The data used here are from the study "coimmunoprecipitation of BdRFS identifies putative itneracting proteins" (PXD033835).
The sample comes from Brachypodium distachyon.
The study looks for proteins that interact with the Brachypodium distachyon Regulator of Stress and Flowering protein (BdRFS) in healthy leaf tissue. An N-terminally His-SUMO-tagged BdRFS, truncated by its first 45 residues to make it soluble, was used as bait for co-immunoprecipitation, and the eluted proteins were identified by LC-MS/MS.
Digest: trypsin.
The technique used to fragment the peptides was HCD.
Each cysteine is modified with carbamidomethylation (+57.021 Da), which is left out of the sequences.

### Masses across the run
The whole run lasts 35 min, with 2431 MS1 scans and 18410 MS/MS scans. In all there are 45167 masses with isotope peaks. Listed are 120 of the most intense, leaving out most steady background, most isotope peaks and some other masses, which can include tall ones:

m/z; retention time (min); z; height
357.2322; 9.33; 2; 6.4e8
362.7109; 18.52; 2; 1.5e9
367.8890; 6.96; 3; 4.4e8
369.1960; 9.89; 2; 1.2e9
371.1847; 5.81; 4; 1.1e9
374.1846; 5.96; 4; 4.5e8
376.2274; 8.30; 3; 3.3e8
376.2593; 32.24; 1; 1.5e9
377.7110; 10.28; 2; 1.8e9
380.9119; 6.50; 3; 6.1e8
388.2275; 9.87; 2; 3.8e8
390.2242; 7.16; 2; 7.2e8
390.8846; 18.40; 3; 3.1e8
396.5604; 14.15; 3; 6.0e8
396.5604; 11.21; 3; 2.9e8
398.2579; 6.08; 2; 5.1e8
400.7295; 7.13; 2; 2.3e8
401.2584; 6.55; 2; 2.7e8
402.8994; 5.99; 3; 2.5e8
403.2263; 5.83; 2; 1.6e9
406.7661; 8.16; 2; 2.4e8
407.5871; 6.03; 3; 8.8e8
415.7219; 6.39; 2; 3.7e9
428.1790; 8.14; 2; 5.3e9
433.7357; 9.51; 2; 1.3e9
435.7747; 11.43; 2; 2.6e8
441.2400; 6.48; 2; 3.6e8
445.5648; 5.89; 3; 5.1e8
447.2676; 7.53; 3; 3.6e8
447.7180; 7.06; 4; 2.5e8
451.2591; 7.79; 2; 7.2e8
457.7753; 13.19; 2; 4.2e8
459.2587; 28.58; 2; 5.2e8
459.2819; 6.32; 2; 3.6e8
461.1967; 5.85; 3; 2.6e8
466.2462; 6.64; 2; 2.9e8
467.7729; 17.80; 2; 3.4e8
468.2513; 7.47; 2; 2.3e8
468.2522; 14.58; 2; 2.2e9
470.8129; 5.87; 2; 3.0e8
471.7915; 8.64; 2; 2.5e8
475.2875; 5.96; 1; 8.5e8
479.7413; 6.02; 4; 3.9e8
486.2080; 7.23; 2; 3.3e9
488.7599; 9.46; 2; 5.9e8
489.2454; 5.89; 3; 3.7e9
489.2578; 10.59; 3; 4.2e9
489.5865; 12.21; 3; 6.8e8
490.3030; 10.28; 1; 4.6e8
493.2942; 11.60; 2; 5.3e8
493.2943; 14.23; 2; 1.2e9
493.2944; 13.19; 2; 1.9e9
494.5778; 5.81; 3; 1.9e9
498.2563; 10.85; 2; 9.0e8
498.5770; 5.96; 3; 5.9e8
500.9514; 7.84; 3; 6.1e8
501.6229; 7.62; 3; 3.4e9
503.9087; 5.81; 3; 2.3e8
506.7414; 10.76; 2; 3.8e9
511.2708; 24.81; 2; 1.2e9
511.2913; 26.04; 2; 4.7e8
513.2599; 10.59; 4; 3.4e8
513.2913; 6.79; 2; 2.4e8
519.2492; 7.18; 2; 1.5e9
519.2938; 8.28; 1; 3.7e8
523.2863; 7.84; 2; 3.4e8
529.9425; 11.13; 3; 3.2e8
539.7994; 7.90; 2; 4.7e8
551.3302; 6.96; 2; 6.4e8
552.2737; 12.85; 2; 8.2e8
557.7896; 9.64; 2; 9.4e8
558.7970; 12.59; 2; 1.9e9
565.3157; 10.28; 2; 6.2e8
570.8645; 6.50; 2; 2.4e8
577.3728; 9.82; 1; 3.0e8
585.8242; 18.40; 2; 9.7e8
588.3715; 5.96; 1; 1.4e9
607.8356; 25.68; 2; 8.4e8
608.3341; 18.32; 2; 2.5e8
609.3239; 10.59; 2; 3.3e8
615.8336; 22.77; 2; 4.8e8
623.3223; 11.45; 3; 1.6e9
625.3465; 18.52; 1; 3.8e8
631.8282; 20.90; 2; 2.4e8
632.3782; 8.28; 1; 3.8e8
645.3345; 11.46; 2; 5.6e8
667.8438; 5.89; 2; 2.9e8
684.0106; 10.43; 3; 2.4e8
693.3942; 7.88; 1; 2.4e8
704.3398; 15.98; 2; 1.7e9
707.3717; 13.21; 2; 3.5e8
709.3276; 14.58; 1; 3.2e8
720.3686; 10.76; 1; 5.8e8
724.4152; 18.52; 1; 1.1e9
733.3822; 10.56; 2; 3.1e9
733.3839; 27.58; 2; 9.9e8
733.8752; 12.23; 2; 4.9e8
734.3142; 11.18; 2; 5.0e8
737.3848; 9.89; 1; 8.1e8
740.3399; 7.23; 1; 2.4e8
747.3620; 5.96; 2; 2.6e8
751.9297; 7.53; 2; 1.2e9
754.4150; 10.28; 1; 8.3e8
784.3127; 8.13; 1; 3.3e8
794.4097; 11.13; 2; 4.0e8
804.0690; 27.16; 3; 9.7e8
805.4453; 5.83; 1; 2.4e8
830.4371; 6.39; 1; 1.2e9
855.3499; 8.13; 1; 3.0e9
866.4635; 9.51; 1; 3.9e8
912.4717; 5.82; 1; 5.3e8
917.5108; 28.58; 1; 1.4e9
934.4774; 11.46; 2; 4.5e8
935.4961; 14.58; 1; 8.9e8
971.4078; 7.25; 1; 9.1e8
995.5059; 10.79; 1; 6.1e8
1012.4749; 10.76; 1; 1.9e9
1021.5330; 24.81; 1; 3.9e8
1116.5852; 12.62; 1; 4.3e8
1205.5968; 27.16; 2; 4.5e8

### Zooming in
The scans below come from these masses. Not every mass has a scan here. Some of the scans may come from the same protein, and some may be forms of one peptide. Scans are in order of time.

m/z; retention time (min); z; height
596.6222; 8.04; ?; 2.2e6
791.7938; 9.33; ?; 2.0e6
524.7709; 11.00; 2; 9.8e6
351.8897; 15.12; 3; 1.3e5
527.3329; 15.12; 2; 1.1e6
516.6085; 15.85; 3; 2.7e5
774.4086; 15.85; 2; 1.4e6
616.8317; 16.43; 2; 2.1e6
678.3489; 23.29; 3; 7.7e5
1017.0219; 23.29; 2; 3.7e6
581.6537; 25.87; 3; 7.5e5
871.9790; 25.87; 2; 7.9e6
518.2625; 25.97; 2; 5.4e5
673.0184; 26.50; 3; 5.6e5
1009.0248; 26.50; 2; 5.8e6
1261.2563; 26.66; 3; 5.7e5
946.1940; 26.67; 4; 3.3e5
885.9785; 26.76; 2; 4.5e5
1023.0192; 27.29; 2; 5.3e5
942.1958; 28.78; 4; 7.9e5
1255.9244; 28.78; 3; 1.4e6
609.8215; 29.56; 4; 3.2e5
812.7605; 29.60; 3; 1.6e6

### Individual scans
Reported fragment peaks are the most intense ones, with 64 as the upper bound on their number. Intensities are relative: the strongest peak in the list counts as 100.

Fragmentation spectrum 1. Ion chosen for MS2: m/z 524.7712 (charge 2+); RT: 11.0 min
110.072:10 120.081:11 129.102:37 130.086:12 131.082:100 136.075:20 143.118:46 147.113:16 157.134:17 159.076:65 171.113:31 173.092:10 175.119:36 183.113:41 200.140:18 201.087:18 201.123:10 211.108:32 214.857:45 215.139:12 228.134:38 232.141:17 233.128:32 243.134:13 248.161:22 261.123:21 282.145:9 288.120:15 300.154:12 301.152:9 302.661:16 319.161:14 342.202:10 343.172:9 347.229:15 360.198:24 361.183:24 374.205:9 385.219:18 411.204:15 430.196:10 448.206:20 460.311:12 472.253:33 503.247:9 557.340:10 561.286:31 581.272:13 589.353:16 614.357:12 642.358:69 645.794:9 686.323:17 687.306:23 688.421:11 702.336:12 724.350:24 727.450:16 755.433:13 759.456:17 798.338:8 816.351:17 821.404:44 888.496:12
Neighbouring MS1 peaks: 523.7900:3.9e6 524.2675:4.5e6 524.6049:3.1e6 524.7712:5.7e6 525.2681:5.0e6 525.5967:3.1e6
What it could be:
1) LNPYLES[+27.9949]GK, probability 90%
Protein: Enoyl reductase (ER) domain-containing protein (LOC100825430, I1I6Q9)
Ions assigned: y1 147.113, y3 319.161, y4 448.206, y5 561.286, y6 724.350, y7 821.404, y7(2+) 411.204, b2 228.134, y1-H2O 129.102, y1-NH3 130.086, y3-H2O 301.152, y4-H2O 430.196, b2-NH3 211.108, a2 200.140, internal-PYL 374.205, internal-PYLE 503.247, Imm-Y 136.075

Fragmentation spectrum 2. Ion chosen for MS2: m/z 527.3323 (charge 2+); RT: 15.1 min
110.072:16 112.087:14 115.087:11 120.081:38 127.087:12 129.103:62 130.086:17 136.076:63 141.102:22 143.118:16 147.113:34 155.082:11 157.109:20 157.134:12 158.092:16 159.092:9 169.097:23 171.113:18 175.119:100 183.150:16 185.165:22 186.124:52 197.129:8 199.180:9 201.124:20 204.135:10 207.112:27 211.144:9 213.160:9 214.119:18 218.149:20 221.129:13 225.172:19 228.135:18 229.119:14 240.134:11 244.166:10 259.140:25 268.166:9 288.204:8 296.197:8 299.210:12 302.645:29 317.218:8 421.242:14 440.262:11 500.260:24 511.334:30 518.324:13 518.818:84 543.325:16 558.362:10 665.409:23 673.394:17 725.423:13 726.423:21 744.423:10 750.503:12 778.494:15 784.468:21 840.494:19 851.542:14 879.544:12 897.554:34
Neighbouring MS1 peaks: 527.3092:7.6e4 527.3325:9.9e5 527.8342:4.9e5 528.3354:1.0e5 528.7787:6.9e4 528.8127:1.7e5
What it could be:
1) RLGALPGLTR, probability 99%
Protein: Small ribosomal subunit protein uS4c (rps4, B3TN53)
Ions assigned: y1 175.119, y5 543.325, y8 784.468, y9 897.554, b5 511.334, b7 665.409, b8 778.494, b9 879.544, y1-H2O 157.109, y1-NH3 158.092, y2-NH3 259.140, a8 750.503, a9 851.542, parent-H2O(2+) 518.324, parent-NH3(2+) 518.818, internal-LPG 268.166, Imm-R-NH3 112.087

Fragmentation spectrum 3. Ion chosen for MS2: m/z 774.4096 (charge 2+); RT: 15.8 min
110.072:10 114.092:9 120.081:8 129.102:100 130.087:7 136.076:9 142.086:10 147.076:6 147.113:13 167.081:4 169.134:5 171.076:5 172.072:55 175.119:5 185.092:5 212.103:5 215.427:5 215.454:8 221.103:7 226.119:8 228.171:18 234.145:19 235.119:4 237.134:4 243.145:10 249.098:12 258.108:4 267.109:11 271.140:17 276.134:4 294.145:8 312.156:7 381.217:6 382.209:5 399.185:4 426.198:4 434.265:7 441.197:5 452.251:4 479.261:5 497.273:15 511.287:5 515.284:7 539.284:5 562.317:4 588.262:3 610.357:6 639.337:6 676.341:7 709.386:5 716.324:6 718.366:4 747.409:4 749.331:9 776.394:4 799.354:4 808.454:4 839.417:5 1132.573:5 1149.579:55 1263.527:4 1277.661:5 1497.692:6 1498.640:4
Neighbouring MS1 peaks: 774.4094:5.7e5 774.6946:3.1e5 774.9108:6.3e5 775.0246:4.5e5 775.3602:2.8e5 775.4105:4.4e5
What it could be:
1) GNVKPEDVFQTVSK, probability 99%
Protein: HMA domain-containing protein (LOC100843688, I1IA66)
Ions assigned: y1 147.113, y2 234.145, y4 434.265, y5 562.317, y6 709.386, y7 808.454, y10 1149.579, y11 1277.661, y11(2+) 639.337, b2 172.072, b3 271.140, b8 839.417, y1-H2O 129.102, y1-NH3 130.087, b4-NH3 382.209, b5-NH3 479.261, a3 243.145, internal-PEDV 441.197, internal-PEDVF 588.262, internal-PEDVFQ 716.324, Imm-F 120.081

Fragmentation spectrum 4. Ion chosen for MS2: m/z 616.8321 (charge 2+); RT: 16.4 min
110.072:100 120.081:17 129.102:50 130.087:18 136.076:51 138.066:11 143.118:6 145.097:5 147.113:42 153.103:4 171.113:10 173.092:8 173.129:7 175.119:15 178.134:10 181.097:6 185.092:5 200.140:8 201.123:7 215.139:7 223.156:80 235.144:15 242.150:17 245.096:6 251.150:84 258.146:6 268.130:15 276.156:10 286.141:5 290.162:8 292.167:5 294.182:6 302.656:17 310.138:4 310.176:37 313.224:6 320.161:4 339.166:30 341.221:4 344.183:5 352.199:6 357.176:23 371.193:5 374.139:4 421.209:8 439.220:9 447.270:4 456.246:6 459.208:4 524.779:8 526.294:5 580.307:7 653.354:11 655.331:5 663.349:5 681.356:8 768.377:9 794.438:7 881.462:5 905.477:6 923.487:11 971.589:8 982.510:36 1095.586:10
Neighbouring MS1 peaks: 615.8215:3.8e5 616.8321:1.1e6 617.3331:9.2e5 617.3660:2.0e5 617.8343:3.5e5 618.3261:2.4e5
What it could be:
1) HLTIDTLEYK, probability 99%
Protein: Small ribosomal subunit protein uS4c (rps4, B3TN53)
Ions assigned: y1 147.113, y2 310.176, y3 439.220, y5 653.354, y6 768.377, y7 881.462, y8 982.510, y9 1095.586, b2 251.150, b3 352.199, b5 580.307, b6 681.356, b7 794.438, b8 923.487, y1-H2O 129.102, y1-NH3 130.087, y2-H2O 292.167, y3-H2O 421.209, b4-H2O 447.270, b6-H2O 663.349, b8-H2O 905.477, a2 223.156, internal-LT 215.139, internal-TLE 344.183, internal-DTLE 459.208, Imm-H 110.072, Imm-Y 136.076

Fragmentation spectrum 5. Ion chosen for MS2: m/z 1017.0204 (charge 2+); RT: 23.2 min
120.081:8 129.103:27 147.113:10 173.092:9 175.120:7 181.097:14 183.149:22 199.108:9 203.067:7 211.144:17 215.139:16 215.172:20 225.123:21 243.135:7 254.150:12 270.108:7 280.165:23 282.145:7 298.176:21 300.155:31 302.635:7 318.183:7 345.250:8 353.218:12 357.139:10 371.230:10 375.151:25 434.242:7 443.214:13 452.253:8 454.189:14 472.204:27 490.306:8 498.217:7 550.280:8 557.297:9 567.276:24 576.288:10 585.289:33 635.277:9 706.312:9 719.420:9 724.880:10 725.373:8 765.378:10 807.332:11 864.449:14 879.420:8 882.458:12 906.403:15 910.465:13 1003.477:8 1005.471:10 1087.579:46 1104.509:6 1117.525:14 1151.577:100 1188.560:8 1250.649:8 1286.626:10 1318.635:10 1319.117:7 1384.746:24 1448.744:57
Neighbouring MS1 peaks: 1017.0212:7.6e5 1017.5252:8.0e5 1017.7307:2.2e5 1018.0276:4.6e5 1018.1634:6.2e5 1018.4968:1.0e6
What it could be:
1) ATDSPLPTVPGYDM[+15.9949]AGVVVK, probability 90%
Protein: Enoyl reductase (ER) domain-containing protein (LOC100825430, I1I6Q9)
Ions assigned: y1 147.113, y3 345.250, y11 1151.577, y11(2+) 576.288, y12 1250.649, y14 1448.744, y14(2+) 724.880, b2 173.092, b4 375.151, b5 472.204, b6 585.289, b9 882.458, y1-H2O 129.103, y11-CH4SO 1087.579, y14-CH4SO 1384.746, b3-H2O 270.108, b4-H2O 357.139, b5-H2O 454.189, b6-H2O 567.276, b8-H2O 765.378, b9-H2O 864.449, a6 557.297, internal-PT-H2O 181.097, internal-PL-CO 183.149, internal-PT 199.108, internal-DS 203.067, internal-PL 211.144, internal-VPG 254.150, internal-SPL-H2O 280.165, internal-SPL 298.176, internal-PTVPG 452.253

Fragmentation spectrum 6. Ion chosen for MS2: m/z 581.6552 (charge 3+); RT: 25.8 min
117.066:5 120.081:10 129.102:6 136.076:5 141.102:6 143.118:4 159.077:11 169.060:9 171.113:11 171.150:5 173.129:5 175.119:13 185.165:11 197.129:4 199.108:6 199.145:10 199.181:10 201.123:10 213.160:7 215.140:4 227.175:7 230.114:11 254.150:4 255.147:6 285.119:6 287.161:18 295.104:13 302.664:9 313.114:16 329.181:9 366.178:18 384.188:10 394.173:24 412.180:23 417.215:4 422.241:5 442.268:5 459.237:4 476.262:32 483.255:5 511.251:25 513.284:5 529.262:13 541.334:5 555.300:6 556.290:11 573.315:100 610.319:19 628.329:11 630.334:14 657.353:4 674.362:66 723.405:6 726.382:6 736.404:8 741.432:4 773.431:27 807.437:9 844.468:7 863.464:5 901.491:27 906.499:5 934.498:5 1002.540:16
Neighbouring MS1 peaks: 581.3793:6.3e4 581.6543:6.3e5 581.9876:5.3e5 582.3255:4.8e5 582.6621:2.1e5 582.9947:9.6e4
What it could be:
1) EGGSVVVLTGAVTPPGFR, probability 99%
Protein: Enoyl reductase (ER) domain-containing protein (LOC100825430, I1I6Q9)
Ions assigned: y1 175.119, y4 476.262, y5 573.315, y5(2+) 287.161, y6 674.362, y7 773.431, y8 844.468, y9 901.491, y10 1002.540, b6 529.262, b7 628.329, y4-NH3 459.237, y5-NH3 556.290, y15-H2O(2+) 741.432, b2-H2O 169.060, b4-H2O 313.114, b5-H2O 412.180, b6-H2O 511.251, b7-H2O 610.319, b8-H2O 723.405, a2 159.077, internal-AV-CO 143.118, internal-AV 171.113, internal-VV-CO 171.150, internal-VT-CO 173.129, internal-VL-CO 185.165, internal-LT-H2O 197.129, internal-TP 199.108, internal-VV 199.145, internal-VT 201.123, internal-VL 213.160, internal-LT 215.140, internal-TGA 230.114, internal-TGAV 329.181, Imm-F 120.081

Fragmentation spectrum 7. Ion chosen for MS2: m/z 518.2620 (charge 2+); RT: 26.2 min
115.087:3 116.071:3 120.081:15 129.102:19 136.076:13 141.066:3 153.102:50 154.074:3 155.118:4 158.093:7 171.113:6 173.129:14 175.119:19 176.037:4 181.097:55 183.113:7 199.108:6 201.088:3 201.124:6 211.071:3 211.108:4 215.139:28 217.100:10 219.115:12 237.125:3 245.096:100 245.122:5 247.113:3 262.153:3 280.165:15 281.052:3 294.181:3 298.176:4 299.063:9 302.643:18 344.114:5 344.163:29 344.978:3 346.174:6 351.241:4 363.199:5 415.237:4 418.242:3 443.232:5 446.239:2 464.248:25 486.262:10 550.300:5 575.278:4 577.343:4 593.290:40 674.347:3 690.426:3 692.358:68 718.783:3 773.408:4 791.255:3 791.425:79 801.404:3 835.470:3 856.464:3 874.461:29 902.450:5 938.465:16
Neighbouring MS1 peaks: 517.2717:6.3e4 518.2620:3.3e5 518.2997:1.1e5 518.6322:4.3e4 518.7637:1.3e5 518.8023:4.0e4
What it could be:
1) PM[+15.9949]VVETTSR, probability 99%
Protein: ATP-dependent Clp protease proteolytic subunit (LOC100822145, I1IBV3)
Ions assigned: y1 175.119, y2 262.153, y3 363.199, y4 464.248, y5 593.290, y6 692.358, y7 791.425, y8 938.465, b2 245.096, b3 344.163, b4 443.232, y1-NH3 158.093, y2-NH3 245.122, y3-NH3 346.174, y4-H2O 446.239, y5-H2O 575.278, y6-H2O 674.347, y7-H2O 773.408, y8-CH4SO 874.461, b2-CH4SO 181.097, b3-CH4SO 280.165, a2 217.100, a4 415.237, parent-CH4SO(2+) 486.262, internal-M[+15.9949]V-CO 219.115, internal-M[+15.9949]V 247.113

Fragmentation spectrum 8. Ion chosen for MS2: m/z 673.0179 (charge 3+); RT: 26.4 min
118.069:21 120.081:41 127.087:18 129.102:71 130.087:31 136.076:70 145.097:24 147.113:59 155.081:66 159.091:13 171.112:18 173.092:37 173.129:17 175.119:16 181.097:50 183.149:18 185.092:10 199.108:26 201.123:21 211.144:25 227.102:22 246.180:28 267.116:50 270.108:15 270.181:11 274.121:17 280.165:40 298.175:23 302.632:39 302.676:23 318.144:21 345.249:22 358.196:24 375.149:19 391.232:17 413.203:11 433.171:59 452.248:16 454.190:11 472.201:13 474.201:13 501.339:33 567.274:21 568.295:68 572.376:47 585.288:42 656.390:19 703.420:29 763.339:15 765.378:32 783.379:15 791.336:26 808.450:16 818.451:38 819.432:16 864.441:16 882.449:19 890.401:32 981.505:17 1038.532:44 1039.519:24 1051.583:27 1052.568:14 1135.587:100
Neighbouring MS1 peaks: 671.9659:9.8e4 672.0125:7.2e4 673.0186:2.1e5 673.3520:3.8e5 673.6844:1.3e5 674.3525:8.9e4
Relative to scan 5, the neutral mass is about 15.99 Da lighter. Shared peaks include that scan's b2, b4, b5, b6, b9, y1 and y3. Moved by the same mass, divided by the ion's charge: that scan's y11 to 1135.587, y11(2+) to 568.295.
What it could be:
1) ATDSPLPTVPGYDMAGVVVK, probability 99%
Protein: Enoyl reductase (ER) domain-containing protein (LOC100825430, I1I6Q9)
Ions assigned: y1 147.113, y2 246.180, y3 345.249, y3(2+) 173.129, y5 501.339, y6 572.376, y7 703.420, y8 818.451, y9 981.505, y10 1038.532, y11 1135.587, y11(2+) 568.295, b2 173.092, b4 375.149, b5 472.201, b6 585.288, b8 783.379, b9 882.449, y1-H2O 129.102, y1-NH3 130.087, b2-H2O 155.081, b3-H2O 270.108, b5-H2O 454.190, b6-H2O 567.274, b8-H2O 765.378, b9-H2O 864.441, a2 145.097, internal-PT-CO 171.112, internal-PT-H2O 181.097, internal-PL-CO 183.149, internal-SP 185.092, internal-PT 199.108, internal-TV 201.123, internal-PL 211.144, internal-SPL-H2O 280.165, internal-SPL 298.175, internal-PGY 318.144, internal-DSPL 413.203, internal-PGYD 433.171, internal-PTVPG 452.248, Imm-Y 136.076

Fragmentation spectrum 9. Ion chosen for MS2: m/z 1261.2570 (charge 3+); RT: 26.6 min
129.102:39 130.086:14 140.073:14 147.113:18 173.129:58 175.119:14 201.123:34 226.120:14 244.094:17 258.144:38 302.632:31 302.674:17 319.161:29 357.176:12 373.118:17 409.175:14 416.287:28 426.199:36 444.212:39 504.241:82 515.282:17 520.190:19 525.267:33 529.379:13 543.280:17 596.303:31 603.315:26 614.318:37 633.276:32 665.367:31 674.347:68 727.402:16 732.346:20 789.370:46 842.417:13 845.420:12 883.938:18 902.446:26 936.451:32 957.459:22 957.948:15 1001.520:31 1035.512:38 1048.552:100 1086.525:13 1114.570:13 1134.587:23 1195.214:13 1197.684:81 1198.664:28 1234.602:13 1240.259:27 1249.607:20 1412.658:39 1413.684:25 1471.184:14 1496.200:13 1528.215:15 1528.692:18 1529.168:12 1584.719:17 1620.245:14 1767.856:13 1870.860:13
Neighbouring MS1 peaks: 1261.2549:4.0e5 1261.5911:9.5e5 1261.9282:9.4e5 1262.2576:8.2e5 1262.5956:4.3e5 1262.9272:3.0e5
What it could be:
1) SLGADVAIDYTKENFEDM[+15.9949]PEKYDVVFDAVGQGDK, probability 99%
Protein: Enoyl reductase (ER) domain-containing protein (LOC100825430, I1I6Q9)
Ions assigned: y1 147.113, y3 319.161, y5 504.241, y6 603.315, y7 674.347, y8 789.370, y9 936.451, y10 1035.512, y11 1134.587, y12 1249.607, y13 1412.658, y16(2+) 883.938, y17(2+) 957.459, y27(2+) 1584.719, y28(2+) 1620.245, b2 201.123, b3 258.144, b5 444.212, b6 543.280, b7 614.318, b8 727.402, b9 842.417, y1-H2O 129.102, y1-NH3 130.086, b5-H2O 426.199, b6-H2O 525.267, b7-H2O 596.303, a2 173.129, a6 515.282, internal-EN 244.094, internal-LGAD 357.176

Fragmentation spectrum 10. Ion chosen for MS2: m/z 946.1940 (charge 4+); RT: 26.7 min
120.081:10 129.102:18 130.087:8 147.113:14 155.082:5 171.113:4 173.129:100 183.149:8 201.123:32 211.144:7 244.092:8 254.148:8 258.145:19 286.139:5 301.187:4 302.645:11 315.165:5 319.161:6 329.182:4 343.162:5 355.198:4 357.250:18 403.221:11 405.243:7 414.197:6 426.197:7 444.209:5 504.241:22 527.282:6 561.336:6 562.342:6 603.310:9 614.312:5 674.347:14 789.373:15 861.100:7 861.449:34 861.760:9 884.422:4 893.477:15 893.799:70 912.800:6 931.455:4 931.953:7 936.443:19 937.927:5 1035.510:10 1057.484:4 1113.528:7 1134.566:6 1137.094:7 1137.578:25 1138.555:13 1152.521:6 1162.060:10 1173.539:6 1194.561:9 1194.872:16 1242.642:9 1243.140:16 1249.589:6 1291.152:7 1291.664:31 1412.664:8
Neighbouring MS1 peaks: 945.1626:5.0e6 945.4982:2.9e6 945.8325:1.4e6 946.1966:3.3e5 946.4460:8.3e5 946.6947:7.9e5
Same neutral mass as scan 9, at another charge and at about the same time. The peaks in common include scan 9's y3, y5, y6, y7, y8, y9, y10 and y13.
What it could be:
1) SLGADVAIDYTKENFEDM[+15.9949]PEKYDVVFDAVGQGDK, probability 90%
Protein: Enoyl reductase (ER) domain-containing protein (LOC100825430, I1I6Q9)
Ions assigned: y1 147.113, y3 319.161, y5 504.241, y6 603.310, y7 674.347, y8 789.373, y9 936.443, y10 1035.510, y13 1412.664, y29(3+) 1113.528, b2 201.123, b3 258.145, b4 329.182, b5 444.209, b7 614.312, y1-H2O 129.102, y1-NH3 130.087, b5-H2O 426.197, a2 173.129, a4 301.187, internal-LG 171.113, internal-EN 244.092, internal-ADV 286.139, internal-GADV 343.162, internal-PEK 355.198, Imm-F 120.081

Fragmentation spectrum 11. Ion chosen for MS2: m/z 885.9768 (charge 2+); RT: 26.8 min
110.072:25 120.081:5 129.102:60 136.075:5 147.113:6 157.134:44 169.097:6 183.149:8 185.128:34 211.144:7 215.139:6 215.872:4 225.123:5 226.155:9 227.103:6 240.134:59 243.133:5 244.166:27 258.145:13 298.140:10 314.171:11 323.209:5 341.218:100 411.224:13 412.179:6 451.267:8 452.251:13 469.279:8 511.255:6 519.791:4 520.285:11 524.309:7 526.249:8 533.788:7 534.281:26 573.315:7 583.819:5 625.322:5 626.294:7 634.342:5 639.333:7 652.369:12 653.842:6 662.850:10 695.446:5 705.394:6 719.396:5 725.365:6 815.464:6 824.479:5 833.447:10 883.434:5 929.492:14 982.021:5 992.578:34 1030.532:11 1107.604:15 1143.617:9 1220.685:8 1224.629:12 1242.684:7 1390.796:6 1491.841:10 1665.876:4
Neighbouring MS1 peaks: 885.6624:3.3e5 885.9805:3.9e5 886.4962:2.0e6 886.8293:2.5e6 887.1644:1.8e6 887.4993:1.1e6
What it could be:
1) EGGSVVVLTGAVT[+27.9949]PPGFR, probability 35%
Protein: Enoyl reductase (ER) domain-containing protein (LOC100825430, I1I6Q9), if the peptide is right
Ions assigned: y5 573.315, y9 929.492, y10 1030.532, y11 1143.617, y12 1242.684, b5-H2O 412.179, b6-H2O 511.255, Imm-F 120.081

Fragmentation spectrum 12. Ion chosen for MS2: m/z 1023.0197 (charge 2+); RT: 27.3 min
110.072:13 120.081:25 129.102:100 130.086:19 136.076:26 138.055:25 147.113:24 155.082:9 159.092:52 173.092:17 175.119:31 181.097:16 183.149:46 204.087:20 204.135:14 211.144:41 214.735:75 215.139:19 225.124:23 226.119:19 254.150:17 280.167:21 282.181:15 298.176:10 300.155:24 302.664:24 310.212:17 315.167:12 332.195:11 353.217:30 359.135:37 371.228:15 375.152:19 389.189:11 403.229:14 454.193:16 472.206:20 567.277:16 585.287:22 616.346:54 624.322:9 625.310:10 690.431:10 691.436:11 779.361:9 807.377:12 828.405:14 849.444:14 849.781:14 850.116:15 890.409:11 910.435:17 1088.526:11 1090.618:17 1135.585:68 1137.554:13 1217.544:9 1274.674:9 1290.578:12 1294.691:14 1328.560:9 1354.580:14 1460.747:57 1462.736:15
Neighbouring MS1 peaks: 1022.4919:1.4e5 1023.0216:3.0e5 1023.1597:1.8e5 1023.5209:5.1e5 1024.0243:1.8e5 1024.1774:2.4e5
What it could be:
1) ATDSPLPT[+27.9949]VPGYDMAGVVVK, probability 40%
Protein: Enoyl reductase (ER) domain-containing protein (LOC100825430, I1I6Q9), if the peptide is right
Ions assigned: y1 147.113, y11 1135.585, y14 1460.747, b2 173.092, b4 375.152, b5 472.206, b6 585.287, y1-H2O 129.102, y1-NH3 130.086, b2-H2O 155.082, b5-H2O 454.193, b6-H2O 567.277, internal-VPG 254.150, internal-SPL-H2O 280.167, internal-SPL 298.176, Imm-Y 136.076

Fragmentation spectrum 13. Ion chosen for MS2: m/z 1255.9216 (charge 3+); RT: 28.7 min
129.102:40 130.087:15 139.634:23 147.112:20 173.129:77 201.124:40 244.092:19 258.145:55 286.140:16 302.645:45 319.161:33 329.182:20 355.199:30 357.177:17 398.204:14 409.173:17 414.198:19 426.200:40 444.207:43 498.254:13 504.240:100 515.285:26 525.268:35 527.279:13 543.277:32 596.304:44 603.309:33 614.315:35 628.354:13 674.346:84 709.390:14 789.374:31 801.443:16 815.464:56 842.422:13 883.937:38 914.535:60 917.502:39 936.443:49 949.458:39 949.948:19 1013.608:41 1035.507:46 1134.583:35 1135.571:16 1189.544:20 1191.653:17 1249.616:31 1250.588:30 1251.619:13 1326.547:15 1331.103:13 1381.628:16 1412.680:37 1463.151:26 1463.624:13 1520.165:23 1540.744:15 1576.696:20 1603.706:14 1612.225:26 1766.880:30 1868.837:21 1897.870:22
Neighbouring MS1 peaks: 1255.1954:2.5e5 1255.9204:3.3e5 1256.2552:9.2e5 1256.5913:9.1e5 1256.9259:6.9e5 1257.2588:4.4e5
Relative to scan 10, this peptide measures about 16.00 Da lighter. The peaks in common include that scan's y3, y5, y6, y7, y8, y9, y10 and y13.
What it could be:
1) SLGADVAIDYTKENFEDMPEKYDVVFDAVGQGDK, probability 99%
Protein: Enoyl reductase (ER) domain-containing protein (LOC100825430, I1I6Q9)
Ions assigned: y1 147.112, y3 319.161, y5 504.240, y6 603.309, y7 674.346, y8 789.374, y9 936.443, y10 1035.507, y11 1134.583, y12 1249.616, y13 1412.680, y14 1540.744, y16 1766.880, y16(2+) 883.937, y17 1897.870, y17(2+) 949.458, y26(2+) 1520.165, y27(2+) 1576.696, y28(2+) 1612.225, b2 201.124, b3 258.145, b4 329.182, b5 444.207, b6 543.277, b7 614.315, b9 842.422, b17 1868.837, y1-H2O 129.102, y1-NH3 130.087, y28-NH3(2+) 1603.706, b5-H2O 426.200, b6-H2O 525.268, b7-H2O 596.304, b8-H2O 709.390, b22-NH3(2+) 1250.588, a2 173.129, a6 515.285, internal-EN 244.092, internal-ADV 286.140, internal-PEK 355.199, internal-LGAD 357.177

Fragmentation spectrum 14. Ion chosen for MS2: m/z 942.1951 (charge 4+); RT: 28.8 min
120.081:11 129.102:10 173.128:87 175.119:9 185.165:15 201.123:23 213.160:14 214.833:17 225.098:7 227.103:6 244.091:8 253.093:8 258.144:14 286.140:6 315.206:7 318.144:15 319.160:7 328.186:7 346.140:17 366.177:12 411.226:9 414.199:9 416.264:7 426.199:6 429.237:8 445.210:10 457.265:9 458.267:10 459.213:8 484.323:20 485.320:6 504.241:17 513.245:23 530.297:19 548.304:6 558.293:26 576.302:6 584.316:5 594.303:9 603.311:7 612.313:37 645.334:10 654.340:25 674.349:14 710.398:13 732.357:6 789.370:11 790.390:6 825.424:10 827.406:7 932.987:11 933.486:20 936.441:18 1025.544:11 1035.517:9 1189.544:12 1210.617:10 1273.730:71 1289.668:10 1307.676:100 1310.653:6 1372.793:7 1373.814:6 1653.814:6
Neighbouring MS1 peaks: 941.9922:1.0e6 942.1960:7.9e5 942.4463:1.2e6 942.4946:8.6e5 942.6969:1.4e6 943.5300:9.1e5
The same neutral mass as scan 13, in a different charge state and at about the same time. Recurring here: scan 13's b3, y3, y5, y6, y7, y8, y9 and y10.
What it could be:
1) SLGADVAIDYTKENFEDMPEKYDVVFDAVGQGDK, probability 90%
Protein: Enoyl reductase (ER) domain-containing protein (LOC100825430, I1I6Q9)
Ions assigned: y3 319.160, y5 504.241, y6 603.311, y7 674.349, y8 789.370, y9 936.441, y10 1035.517, b2 201.123, b3 258.144, y1-H2O 129.102, b5-H2O 426.199, a2 173.128, internal-GAD 244.091, internal-ADV 286.140, internal-PEKYDV 732.357, Imm-F 120.081
Likely interfering peptide: IVDTFPGQSIDFFGALR [z=2] - y1 175.119, b2 213.160, b3 328.186, y4 416.264, b4 429.237, b5 576.302, y6 710.398, y7 825.424, y9 1025.544, y11 1210.617, y12 1307.676

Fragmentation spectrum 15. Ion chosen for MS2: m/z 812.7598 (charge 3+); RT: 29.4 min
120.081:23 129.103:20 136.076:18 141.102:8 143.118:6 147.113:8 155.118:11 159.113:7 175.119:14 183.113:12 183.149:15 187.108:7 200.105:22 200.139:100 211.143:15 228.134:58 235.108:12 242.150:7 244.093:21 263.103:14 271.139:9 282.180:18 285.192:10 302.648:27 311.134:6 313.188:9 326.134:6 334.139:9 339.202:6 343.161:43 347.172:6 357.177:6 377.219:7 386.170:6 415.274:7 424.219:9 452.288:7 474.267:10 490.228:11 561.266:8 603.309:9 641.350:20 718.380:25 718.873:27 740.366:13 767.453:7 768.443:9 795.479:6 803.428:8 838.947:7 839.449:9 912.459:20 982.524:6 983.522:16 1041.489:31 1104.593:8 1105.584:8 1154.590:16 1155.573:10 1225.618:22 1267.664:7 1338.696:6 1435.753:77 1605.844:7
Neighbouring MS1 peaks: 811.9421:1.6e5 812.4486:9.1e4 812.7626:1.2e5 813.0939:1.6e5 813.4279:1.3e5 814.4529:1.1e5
What it could be:
1) NIDFAQAAGLPLAIETAHEGLER, probability 99%
Protein: Enoyl reductase (ER) domain-containing protein (LOC100825430, I1I6Q9)
Ions assigned: y1 175.119, y4 474.267, y5 603.309, y6 740.366, y8 912.459, y9 1041.489, y10 1154.590, y11 1225.618, y12 1338.696, y13 1435.753, y13(2+) 718.380, y15 1605.844, y15(2+) 803.428, y16(2+) 838.947, b2 228.134, b3 343.161, b4 490.228, b5 561.266, b3-NH3 326.134, a2 200.139, internal-LP-CO 183.149, internal-AQ 200.105, internal-LP 211.143, internal-DF-CO 235.108, internal-AGL 242.150, internal-DF 263.103, internal-AQA 271.139, internal-PLA 282.180, internal-AAGL 313.188, internal-DFA 334.139, internal-AGLP 339.202, internal-FAQ 347.172, Imm-F 120.081, y16(2+) M+1 839.449

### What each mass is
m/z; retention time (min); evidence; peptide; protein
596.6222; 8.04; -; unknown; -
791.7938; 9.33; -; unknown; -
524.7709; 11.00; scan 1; LNPYLES[+27.9949]GK; Enoyl reductase (ER) domain-containing protein (I1I6Q9)
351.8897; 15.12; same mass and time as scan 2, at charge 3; RLGALPGLTR; rps4
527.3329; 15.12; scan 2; RLGALPGLTR; rps4
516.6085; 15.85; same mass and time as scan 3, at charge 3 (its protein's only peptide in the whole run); GNVKPEDVFQTVSK; HMA domain-containing protein (I1IA66) (rests on one peptide)
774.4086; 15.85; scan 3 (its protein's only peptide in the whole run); GNVKPEDVFQTVSK; HMA domain-containing protein (I1IA66) (rests on one peptide)
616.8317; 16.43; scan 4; HLTIDTLEYK; rps4
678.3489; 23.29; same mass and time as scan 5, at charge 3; ATDSPLPTVPGYDM[+15.9949]AGVVVK; Enoyl reductase (ER) domain-containing protein (I1I6Q9)
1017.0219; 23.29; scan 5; ATDSPLPTVPGYDM[+15.9949]AGVVVK; Enoyl reductase (ER) domain-containing protein (I1I6Q9)
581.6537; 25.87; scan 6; EGGSVVVLTGAVTPPGFR; Enoyl reductase (ER) domain-containing protein (I1I6Q9)
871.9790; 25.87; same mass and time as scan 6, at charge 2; EGGSVVVLTGAVTPPGFR; Enoyl reductase (ER) domain-containing protein (I1I6Q9)
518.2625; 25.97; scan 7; PM[+15.9949]VVETTSR; ATP-dependent Clp protease proteolytic subunit (I1IBV3)
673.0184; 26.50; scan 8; ATDSPLPTVPGYDMAGVVVK; Enoyl reductase (ER) domain-containing protein (I1I6Q9)
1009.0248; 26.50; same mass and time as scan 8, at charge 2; ATDSPLPTVPGYDMAGVVVK; Enoyl reductase (ER) domain-containing protein (I1I6Q9)
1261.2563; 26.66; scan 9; SLGADVAIDYTKENFEDM[+15.9949]PEKYDVVFDAVGQGDK; Enoyl reductase (ER) domain-containing protein (I1I6Q9)
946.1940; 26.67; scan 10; SLGADVAIDYTKENFEDM[+15.9949]PEKYDVVFDAVGQGDK; Enoyl reductase (ER) domain-containing protein (I1I6Q9)
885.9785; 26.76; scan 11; EGGSVVVLTGAVT[+27.9949]PPGFR (only a guess); Enoyl reductase (ER) domain-containing protein (I1I6Q9), if the peptide is right
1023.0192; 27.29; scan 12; ATDSPLPT[+27.9949]VPGYDMAGVVVK (only a guess); Enoyl reductase (ER) domain-containing protein (I1I6Q9), if the peptide is right
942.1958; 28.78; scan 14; SLGADVAIDYTKENFEDMPEKYDVVFDAVGQGDK; Enoyl reductase (ER) domain-containing protein (I1I6Q9)
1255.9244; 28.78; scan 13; SLGADVAIDYTKENFEDMPEKYDVVFDAVGQGDK; Enoyl reductase (ER) domain-containing protein (I1I6Q9)
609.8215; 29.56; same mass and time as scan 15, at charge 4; NIDFAQAAGLPLAIETAHEGLER; Enoyl reductase (ER) domain-containing protein (I1I6Q9)
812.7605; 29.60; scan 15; NIDFAQAAGLPLAIETAHEGLER; Enoyl reductase (ER) domain-containing protein (I1I6Q9)

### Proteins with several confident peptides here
- Scans 1, 5, 6, 8, 9, 10, 13, 14 and 15: 5 peptides of Enoyl reductase (ER) domain-containing protein (LOC100825430, I1I6Q9). These scans cover residues 129-148, 197-219, 268-301, 308-325 and 338-346 of its 384 residues. Scans 11 and 12 may belong here too.
- Scans 2 and 4: 2 peptides of Small ribosomal subunit protein uS4c (rps4, B3TN53). These scans cover residues 14-23 and 163-172 of its 201 residues.